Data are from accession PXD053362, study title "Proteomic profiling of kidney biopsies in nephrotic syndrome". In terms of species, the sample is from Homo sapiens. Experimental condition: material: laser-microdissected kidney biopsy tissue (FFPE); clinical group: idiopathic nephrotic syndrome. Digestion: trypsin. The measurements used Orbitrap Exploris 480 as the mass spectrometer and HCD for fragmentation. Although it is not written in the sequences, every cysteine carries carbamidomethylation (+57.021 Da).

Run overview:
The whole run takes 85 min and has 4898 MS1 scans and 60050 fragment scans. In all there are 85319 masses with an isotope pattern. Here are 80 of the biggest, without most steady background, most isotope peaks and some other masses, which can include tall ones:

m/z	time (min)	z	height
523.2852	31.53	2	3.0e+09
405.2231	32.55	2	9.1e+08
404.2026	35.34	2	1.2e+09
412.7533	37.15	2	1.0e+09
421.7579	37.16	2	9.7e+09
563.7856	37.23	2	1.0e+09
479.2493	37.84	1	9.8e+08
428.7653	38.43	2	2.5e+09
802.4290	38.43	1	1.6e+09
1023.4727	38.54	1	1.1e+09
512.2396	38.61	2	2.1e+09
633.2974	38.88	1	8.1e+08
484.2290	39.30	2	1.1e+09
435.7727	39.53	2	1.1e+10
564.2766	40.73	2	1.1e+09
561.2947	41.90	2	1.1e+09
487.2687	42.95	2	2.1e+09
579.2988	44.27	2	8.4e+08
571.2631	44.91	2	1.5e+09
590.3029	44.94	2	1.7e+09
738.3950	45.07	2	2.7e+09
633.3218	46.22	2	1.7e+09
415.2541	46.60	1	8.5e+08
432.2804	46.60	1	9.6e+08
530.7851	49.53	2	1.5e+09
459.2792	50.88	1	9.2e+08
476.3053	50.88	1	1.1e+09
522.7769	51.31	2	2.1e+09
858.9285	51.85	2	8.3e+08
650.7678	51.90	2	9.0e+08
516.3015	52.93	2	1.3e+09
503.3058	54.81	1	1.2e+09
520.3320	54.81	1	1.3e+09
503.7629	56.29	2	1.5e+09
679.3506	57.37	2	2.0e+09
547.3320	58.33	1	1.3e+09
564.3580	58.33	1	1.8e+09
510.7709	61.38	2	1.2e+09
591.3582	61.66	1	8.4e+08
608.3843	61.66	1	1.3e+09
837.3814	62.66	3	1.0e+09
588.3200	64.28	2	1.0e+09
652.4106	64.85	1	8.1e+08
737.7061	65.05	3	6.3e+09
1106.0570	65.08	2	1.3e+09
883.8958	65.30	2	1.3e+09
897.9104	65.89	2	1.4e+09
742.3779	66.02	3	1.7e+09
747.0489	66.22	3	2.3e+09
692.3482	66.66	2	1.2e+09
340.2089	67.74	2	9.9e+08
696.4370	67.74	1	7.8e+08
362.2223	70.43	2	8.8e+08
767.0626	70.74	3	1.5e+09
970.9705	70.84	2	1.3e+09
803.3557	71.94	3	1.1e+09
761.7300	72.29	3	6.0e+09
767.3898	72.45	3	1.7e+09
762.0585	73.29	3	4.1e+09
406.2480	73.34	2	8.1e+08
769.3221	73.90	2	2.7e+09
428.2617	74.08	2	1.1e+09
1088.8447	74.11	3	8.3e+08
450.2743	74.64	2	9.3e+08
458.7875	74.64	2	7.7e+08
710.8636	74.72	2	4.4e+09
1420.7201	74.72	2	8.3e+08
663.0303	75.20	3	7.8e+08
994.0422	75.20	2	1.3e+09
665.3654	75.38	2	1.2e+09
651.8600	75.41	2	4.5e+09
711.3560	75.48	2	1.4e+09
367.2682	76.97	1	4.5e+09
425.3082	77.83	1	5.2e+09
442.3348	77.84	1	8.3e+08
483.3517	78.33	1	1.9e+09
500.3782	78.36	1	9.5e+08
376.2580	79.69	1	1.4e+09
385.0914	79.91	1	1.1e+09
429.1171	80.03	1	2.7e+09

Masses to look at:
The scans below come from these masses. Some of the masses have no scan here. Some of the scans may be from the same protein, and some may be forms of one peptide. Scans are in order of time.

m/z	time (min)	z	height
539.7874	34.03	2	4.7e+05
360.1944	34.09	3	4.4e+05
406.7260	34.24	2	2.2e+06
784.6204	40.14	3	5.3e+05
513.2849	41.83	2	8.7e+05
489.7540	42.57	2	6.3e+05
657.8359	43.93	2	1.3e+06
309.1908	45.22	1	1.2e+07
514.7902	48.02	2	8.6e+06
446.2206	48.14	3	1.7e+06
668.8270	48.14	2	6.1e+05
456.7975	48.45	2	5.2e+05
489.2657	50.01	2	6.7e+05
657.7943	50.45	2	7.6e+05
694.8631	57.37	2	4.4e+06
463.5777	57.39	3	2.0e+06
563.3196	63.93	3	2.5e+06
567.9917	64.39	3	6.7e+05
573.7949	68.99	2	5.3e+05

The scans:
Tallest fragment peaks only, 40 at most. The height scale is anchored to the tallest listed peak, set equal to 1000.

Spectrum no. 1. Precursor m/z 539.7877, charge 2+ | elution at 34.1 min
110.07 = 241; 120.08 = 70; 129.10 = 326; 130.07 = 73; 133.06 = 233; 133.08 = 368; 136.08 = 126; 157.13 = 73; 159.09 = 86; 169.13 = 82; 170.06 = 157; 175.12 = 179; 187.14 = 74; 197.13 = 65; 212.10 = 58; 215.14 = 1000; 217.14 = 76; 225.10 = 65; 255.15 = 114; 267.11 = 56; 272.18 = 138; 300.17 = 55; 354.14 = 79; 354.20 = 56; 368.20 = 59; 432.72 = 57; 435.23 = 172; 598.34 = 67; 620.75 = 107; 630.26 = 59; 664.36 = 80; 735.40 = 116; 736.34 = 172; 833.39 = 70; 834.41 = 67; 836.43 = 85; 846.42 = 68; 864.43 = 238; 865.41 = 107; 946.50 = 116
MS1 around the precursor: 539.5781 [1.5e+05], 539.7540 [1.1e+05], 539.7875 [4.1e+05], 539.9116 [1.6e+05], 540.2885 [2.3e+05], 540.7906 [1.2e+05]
Leading candidate: KPVWSHEPV
Est. probability: 0.90
Peak assignments: 215.14 y2, 598.34 b5, 735.40 b6, 368.20 b6^2, 864.43 b7, 432.72 b7^2, 197.13 y2-18, 736.34 y6-18, 846.42 b7-18, 354.14 SHE internal, 110.07 Imm-H, 159.09 Imm-W

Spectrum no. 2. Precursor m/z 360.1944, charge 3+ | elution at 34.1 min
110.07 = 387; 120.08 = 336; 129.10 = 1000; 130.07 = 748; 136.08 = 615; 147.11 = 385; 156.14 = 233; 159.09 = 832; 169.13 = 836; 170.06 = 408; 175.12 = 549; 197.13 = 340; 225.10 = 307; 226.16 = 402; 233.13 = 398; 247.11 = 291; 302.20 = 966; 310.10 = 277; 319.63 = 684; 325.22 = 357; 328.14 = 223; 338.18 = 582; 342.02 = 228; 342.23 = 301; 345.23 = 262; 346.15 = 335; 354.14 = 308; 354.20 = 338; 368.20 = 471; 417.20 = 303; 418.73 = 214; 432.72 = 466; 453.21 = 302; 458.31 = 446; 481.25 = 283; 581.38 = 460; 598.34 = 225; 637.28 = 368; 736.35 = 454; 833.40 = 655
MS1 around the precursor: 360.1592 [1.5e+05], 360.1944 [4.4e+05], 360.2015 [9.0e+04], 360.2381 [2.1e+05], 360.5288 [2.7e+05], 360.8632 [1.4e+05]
Same neutral mass as scan 1, at another charge and at about the same time. Recurring here: scan 1's b5, b6^2 and b7^2.
Leading candidate: KPVWSHEPV
Est. probability: 0.98
Peak assignments: 226.16 b2, 325.22 b3, 598.34 b5, 368.20 b6^2, 432.72 b7^2, 197.13 y2-18, 354.14 SHE internal, 110.07 Imm-H, 159.09 Imm-W

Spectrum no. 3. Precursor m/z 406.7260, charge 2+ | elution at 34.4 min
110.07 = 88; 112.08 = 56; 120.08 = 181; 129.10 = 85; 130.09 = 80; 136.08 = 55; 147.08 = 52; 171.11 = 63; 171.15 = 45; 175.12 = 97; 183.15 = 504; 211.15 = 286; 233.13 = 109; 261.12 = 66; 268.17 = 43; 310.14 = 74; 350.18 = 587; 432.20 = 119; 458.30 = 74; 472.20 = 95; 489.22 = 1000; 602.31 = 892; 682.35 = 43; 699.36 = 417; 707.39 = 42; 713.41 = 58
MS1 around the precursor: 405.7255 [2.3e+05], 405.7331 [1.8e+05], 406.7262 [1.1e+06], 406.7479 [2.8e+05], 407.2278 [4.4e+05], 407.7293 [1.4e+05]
Leading candidate: LPLGPCR
Est. probability: 0.99
Peak assignments: 175.12 y1, 432.20 y3, 489.22 y4, 602.31 y5, 699.36 y6, 350.18 y6^2, 211.15 b2, 472.20 y4-17, 183.15 a2, 171.11 LG internal, 268.17 PLG internal

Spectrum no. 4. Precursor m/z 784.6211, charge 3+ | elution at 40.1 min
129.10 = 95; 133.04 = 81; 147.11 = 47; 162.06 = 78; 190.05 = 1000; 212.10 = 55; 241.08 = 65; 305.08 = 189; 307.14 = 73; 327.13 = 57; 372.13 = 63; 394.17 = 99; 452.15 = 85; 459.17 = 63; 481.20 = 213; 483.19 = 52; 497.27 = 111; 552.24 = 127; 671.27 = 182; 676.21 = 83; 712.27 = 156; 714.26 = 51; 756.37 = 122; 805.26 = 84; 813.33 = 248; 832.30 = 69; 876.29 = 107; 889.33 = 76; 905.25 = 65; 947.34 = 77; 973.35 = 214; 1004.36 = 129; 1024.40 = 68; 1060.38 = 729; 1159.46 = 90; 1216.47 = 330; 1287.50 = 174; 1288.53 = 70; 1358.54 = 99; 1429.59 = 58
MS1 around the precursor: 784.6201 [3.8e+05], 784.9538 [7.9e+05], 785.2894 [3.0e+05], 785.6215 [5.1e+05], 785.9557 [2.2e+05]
Leading candidate: [Acetyl]-M[Oxidation]DPNCSCAAAGVSCTCASSCK
Est. probability: 0.99
Peak assignments: 147.11 y1, 307.14 y2, 394.17 y3, 481.20 y4, 552.24 y5, 712.27 y6, 813.33 y7, 973.35 y8, 1060.38 y9, 1159.46 y10, 1216.47 y11, 1287.50 y12, 1358.54 y13, 1429.59 y14, 1024.40 y19^2, 190.05 b1, 305.08 b2, 676.21 b5, 129.10 y1-18, 671.27 y13-17^2, 241.08 b2-64, 905.25 b7-18, 162.06 a1, 212.10 PN internal, 327.13 DPN internal, 372.13 PNC internal, 133.04 Imm-C(cam)

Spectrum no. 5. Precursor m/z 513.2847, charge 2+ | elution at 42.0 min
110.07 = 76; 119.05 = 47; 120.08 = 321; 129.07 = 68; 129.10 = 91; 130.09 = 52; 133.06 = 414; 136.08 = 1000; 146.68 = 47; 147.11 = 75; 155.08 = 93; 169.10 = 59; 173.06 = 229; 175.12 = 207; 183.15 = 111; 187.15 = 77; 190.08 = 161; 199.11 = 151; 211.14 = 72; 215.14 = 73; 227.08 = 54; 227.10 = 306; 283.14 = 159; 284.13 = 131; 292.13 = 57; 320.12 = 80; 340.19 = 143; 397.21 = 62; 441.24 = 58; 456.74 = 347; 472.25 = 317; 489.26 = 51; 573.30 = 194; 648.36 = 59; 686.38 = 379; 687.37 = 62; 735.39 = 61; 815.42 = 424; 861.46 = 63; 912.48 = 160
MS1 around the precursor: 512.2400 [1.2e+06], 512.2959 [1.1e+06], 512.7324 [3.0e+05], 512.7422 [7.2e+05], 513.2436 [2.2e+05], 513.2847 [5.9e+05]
Leading candidate: LPELTPAER
Est. probability: 0.99
Peak assignments: 175.12 y1, 472.25 y4, 573.30 y5, 686.38 y6, 815.42 y7, 912.48 y8, 456.74 y8^2, 211.14 b2, 340.19 b3, 183.15 a2

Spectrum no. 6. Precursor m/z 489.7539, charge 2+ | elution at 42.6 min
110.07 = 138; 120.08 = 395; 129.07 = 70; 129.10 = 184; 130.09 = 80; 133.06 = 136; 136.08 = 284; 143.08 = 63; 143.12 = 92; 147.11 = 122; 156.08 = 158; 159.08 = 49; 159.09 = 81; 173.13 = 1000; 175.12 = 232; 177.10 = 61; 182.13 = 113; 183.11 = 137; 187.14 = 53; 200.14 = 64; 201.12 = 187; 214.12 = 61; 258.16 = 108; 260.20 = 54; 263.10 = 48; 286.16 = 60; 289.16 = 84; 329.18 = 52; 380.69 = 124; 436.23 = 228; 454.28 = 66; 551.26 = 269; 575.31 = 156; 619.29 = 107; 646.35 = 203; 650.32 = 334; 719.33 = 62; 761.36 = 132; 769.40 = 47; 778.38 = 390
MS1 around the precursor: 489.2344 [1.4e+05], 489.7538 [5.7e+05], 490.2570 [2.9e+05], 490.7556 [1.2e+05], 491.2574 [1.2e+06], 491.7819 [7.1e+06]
Leading candidate: SIQVDFNR
Est. probability: 0.99
Peak assignments: 175.12 y1, 289.16 y2, 436.23 y3, 551.26 y4, 650.32 y5, 778.38 y6, 201.12 b2, 329.18 b3, 761.36 y6-17, 380.69 y6-18^2, 183.11 b2-18, 173.13 a2, 263.10 DF internal, 120.08 Imm-F

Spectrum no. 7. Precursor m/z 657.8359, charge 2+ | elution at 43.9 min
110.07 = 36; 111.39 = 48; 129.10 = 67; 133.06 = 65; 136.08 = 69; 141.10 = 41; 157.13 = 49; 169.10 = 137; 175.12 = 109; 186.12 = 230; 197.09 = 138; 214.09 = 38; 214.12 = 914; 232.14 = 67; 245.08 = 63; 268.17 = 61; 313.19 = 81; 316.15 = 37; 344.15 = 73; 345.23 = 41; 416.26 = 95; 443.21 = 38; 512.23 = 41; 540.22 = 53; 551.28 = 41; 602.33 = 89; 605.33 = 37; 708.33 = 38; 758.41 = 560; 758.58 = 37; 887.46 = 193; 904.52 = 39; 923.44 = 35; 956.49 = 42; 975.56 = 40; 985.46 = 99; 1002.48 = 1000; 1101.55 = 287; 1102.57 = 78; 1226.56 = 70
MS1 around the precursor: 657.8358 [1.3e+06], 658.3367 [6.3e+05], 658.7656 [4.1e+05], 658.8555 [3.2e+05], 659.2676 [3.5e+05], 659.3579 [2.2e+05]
Leading candidate: VNVDEVGGEALGR
Est. probability: 0.99
Peak assignments: 175.12 y1, 232.14 y2, 345.23 y3, 416.26 y4, 602.33 y6, 758.41 y8, 887.46 y9, 1002.48 y10, 1101.55 y11, 551.28 y11^2, 214.12 b2, 313.19 b3, 985.46 y10-17, 197.09 b2-17, 540.22 b5-17, 186.12 a2, 245.08 DE internal, 344.15 VDE internal, 443.21 VDEV internal

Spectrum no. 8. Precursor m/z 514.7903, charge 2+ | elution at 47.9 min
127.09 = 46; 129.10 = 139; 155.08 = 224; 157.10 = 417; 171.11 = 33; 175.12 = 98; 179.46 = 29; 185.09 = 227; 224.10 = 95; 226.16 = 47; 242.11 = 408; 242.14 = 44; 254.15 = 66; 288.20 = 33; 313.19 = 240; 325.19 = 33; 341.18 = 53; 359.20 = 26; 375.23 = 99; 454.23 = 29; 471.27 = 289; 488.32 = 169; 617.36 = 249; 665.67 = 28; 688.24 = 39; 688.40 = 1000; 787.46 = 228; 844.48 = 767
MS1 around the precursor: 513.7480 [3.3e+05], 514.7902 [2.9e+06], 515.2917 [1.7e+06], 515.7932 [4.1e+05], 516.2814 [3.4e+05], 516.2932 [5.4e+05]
Leading candidate: SPGVAELSLR
Est. probability: 0.99
Peak assignments: 175.12 y1, 288.20 y2, 375.23 y3, 488.32 y4, 617.36 y5, 688.40 y6, 787.46 y7, 844.48 y8, 471.27 y9^2, 185.09 b2, 242.11 b3, 341.18 b4, 224.10 b3-18, 157.10 a2, 313.19 a4, 127.09 PG-28 internal, 155.08 PG internal, 171.11 VA internal, 254.15 PGV internal, 325.19 PGVA internal, 454.23 PGVAE internal

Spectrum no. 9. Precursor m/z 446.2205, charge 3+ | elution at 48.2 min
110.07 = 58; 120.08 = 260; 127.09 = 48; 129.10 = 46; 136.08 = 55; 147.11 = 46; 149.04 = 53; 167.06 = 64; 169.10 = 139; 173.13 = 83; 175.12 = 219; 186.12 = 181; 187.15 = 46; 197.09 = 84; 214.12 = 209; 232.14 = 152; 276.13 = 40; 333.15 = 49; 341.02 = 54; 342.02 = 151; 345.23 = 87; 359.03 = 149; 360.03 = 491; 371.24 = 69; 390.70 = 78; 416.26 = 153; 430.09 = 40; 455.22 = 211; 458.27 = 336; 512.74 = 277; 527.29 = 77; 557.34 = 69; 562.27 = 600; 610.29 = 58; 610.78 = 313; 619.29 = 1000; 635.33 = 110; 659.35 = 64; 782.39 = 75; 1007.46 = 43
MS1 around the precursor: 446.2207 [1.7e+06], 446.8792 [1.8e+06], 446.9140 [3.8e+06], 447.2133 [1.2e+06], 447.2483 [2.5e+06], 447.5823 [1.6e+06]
Compared with scan 7, the neutral mass is about 21.98 Da heavier. Recurring here: scan 7's b2, y1, y2, y3 and y4. Shifted by that mass, divided by the ion's charge: that scan's y11^2 to 562.27.
Leading candidate: VNVDEVGGEALGR with a sodium ion in place of a proton (+21.982 Da) (unlocalised)
Est. probability: 0.90
Peak assignments: 175.12 y1, 232.14 y2, 345.23 y3, 416.26 y4, 659.35 y7, 455.22 y9^2, 512.74 y10^2, 562.27 y11^2, 619.29 y12^2, 214.12 b2, 527.29 y5-18, 610.29 y12-18^2, 610.78 y12-17^2, 197.09 b2-17, 186.12 a2

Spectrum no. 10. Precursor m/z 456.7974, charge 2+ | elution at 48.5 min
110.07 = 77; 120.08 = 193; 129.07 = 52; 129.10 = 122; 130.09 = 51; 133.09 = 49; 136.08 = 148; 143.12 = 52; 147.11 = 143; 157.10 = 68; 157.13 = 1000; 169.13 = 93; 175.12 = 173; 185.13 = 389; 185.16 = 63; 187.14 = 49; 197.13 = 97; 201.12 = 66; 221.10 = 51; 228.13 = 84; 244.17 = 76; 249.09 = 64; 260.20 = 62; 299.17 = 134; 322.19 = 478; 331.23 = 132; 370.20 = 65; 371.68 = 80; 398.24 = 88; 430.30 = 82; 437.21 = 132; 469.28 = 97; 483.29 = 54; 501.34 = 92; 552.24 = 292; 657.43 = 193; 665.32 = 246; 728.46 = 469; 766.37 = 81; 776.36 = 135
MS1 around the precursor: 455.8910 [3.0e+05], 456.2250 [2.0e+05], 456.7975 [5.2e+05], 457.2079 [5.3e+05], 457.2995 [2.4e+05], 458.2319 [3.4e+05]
Leading candidate: AIAGVAVALK
Est. probability: 0.99
Peak assignments: 147.11 y1, 260.20 y2, 331.23 y3, 430.30 y4, 501.34 y5, 657.43 y7, 728.46 y8, 185.13 b2, 483.29 b6, 129.10 y1-18, 130.09 y1-17, 157.13 a2, 129.07 AG internal, 157.10 GV internal, 228.13 AGV internal, 299.17 AGVA internal

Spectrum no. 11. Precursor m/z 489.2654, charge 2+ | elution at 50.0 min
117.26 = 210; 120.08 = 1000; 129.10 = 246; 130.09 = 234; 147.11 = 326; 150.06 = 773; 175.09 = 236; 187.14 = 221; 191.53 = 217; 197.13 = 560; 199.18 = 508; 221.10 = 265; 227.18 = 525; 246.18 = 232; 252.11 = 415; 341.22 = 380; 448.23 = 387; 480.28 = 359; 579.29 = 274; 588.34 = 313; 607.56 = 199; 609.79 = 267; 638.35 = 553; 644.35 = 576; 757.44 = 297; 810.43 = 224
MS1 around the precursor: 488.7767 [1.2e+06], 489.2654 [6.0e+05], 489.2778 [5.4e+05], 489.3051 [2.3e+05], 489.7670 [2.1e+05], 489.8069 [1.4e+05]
Leading candidate: NHPVPVIAM
Est. probability: 0.99
Peak assignments: 150.06 y1, 221.10 y2, 252.11 b2, 448.23 b4, 644.35 b6, 757.44 b7

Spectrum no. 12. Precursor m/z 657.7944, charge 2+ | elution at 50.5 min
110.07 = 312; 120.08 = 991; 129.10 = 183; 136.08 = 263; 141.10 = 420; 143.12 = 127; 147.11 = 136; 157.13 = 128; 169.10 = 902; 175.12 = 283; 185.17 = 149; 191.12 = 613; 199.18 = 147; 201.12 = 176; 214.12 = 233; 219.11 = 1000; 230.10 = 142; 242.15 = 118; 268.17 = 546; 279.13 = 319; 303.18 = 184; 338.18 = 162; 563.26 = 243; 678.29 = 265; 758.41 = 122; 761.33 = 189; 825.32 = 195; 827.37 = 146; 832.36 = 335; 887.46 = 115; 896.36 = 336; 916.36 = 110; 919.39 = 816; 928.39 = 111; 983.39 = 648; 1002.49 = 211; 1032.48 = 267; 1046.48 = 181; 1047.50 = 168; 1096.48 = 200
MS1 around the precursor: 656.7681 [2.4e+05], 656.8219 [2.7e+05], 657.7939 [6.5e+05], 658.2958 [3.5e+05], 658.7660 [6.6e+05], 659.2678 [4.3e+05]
Leading candidate: FALSAM[Oxidation]DMEQR
Est. probability: 0.99
Peak assignments: 175.12 y1, 303.18 y2, 563.26 y4, 678.29 y5, 825.32 y6, 896.36 y7, 983.39 y8, 1096.48 y9, 219.11 b2, 761.33 y6-64, 919.39 y8-64, 1032.48 y9-64, 191.12 a2, 201.12 LS internal, 120.08 Imm-F

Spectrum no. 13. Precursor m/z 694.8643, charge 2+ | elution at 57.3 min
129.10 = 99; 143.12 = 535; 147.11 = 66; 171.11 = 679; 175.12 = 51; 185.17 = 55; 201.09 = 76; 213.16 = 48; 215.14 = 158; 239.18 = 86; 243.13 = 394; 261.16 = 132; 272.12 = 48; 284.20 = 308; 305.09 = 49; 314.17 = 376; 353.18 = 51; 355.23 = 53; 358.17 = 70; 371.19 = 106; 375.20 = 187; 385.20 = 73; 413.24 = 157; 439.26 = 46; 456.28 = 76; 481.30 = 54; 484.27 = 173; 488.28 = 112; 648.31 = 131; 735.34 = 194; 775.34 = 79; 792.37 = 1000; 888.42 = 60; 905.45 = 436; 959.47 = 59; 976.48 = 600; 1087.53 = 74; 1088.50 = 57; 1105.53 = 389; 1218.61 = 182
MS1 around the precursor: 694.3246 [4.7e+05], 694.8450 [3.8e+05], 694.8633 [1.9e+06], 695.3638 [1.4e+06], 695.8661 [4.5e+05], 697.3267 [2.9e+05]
Leading candidate: AVLEALGSCLNNK
Est. probability: 0.99
Peak assignments: 147.11 y1, 261.16 y2, 375.20 y3, 488.28 y4, 648.31 y5, 735.34 y6, 792.37 y7, 905.45 y8, 976.48 y9, 1105.53 y10, 1218.61 y11, 171.11 b2, 284.20 b3, 413.24 b4, 484.27 b5, 129.10 y1-18, 358.17 y3-17, 775.34 y7-17, 888.42 y8-17, 959.47 y9-17, 1087.53 y10-18, 1088.50 y10-17, 143.12 a2, 456.28 a5, 185.17 VL-28 internal, 201.09 EA internal, 213.16 VL internal, 215.14 LE-28 internal, 243.13 LE internal, 305.09 GSC internal, 314.17 LEA internal, 371.19 EALG internal

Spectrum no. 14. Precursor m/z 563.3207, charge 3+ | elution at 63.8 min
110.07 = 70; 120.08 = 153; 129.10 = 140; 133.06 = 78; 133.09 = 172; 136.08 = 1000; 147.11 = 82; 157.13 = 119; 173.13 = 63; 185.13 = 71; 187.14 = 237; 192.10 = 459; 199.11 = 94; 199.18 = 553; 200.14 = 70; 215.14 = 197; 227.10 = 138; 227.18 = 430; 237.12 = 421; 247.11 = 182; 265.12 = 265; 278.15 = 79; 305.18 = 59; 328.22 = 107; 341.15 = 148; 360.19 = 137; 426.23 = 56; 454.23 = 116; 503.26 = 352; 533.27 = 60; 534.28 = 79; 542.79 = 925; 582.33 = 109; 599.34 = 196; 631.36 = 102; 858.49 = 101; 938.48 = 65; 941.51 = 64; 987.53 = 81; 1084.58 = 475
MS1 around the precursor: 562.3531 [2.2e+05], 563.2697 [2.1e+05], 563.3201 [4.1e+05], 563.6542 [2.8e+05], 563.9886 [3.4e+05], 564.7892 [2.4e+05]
Leading candidate: YTIIIPENLKPQMK
Est. probability: 0.99
Peak assignments: 147.11 y1, 278.15 y2, 503.26 y4, 631.36 y5, 858.49 y7, 987.53 y8, 1084.58 y9, 542.79 y9^2, 599.34 y10^2, 265.12 b2, 129.10 y1-18, 534.28 y9-17^2, 247.11 b2-18, 360.19 b3-18, 237.12 a2, 187.14 TI-28 internal, 199.11 PE-28 internal, 199.18 II-28 internal, 215.14 TI internal, 227.10 PE internal, 227.18 II internal, 328.22 TII internal, 341.15 PEN internal, 454.23 IPEN internal, 582.33 PENLK internal, 136.08 Imm-Y

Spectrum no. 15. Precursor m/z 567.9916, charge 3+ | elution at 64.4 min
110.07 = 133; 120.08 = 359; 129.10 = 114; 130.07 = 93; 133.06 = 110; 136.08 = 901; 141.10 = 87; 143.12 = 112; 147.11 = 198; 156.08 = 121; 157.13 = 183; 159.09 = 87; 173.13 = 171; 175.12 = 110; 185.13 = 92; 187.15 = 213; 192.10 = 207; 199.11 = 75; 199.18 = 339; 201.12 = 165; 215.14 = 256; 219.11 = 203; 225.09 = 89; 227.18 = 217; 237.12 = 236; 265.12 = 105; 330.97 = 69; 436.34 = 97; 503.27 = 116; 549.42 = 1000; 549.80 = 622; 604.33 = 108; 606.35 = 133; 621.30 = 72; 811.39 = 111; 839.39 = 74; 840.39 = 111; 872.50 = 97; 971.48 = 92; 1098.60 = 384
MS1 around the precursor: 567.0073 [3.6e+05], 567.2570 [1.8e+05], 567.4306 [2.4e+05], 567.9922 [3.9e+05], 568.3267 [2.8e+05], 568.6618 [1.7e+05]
Leading candidate: YTIIIPENLK[Methyl]PQMK
Est. probability: 0.35
Peak assignments: 147.11 y1, 503.27 y4, 872.50 y7, 1098.60 y9, 549.80 y9^2, 606.35 y10^2, 265.12 b2, 129.10 y1-18, 237.12 a2, 136.08 Imm-Y

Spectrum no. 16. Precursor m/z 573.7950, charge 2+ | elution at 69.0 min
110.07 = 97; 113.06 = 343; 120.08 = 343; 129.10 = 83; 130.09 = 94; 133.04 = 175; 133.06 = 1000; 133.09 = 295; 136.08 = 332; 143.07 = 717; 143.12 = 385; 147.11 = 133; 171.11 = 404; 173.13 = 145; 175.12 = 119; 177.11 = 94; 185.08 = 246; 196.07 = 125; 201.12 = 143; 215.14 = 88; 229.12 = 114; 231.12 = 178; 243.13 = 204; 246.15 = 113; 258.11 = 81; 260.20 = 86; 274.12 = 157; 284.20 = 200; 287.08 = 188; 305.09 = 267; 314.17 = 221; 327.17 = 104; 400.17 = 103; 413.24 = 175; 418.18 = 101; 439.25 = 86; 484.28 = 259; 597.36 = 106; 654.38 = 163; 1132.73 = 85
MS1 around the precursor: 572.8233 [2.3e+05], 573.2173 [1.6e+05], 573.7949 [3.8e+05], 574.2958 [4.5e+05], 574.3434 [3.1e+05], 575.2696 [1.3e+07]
Against scan 13, the neutral mass is about 242.14 Da lighter. Recurring here: scan 13's b2, b3, b4 and b5. Shifted by that mass: that scan's y3 to 133.06 (y1 here), y4 to 246.15 (y2 here).
Leading candidate: AVLEALGSCLN
Est. probability: 0.99
Peak assignments: 133.06 y1, 246.15 y2, 171.11 b2, 284.20 b3, 413.24 b4, 484.28 b5, 597.36 b6, 654.38 b7, 229.12 y2-17, 143.12 a2, 287.08 GSC-18 internal, 305.09 GSC internal, 314.17 LEA internal, 418.18 LGSC internal, 133.04 Imm-C(cam)

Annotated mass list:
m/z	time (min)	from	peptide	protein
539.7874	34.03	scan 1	KPVWSHEPV	ECHDC3
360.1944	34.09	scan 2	KPVWSHEPV	ECHDC3
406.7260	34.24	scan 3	LPLGPCR	SLC22A2
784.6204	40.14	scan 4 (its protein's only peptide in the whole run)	[Acetyl]-M[Oxidation]DPNCSCAAAGVSCTCASSCK	MT1G (rests on one peptide)
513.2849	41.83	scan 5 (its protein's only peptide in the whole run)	LPELTPAER	GALT (rests on one peptide)
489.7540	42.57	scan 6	SIQVDFNR	ACO1
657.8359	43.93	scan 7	VNVDEVGGEALGR	HBB (or a close relative)
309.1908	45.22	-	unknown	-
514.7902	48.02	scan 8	SPGVAELSLR	SLC22A2
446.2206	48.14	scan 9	VNVDEVGGEALGR and a sodium ion in place of a proton (+21.982 Da), position not fixed by the fragments	HBB (or a close relative)
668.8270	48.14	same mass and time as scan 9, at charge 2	VNVDEVGGEALGR with a sodium ion in place of a proton (+21.982 Da) (unlocalised)	HBB (or a close relative)
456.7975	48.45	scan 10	AIAGVAVALK	SHMT1
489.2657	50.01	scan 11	NHPVPVIAM	ECHDC3
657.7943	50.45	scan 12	FALSAM[Oxidation]DMEQR	GLS
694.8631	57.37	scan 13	AVLEALGSCLNNK	SHMT1
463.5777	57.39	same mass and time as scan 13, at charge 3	AVLEALGSCLNNK	SHMT1
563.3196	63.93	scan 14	YTIIIPENLKPQMK	ACO1
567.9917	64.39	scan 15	YTIIIPENLK[Methyl]PQMK (only a guess)	ACO1, if the peptide is right
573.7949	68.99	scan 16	AVLEALGSCLN	SHMT1

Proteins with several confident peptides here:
- Scans 1, 2 and 11: 2 peptides of Enoyl-CoA hydratase domain-containing protein 3, mitochondrial (ECHDC3, Q96DC8). These scans cover residues 137-145 and 295-303 of its 303 residues.
- Scans 3 and 8: 2 peptides of Solute carrier family 22 member 2 (SLC22A2, O15244). These scans cover residues 53-62 and 117-123 of its 555 residues.
- Scans 6 and 14: 2 peptides of Cytoplasmic aconitate hydratase (ACO1, P21399). These scans cover residues 127-134 and 835-848 of its 889 residues. Scan 15 may belong here too.
- Scans 10, 13 and 16: 3 peptides of Serine hydroxymethyltransferase, cytosolic (SHMT1, P34896). These scans cover residues 60-72 and 308-317 of its 483 residues.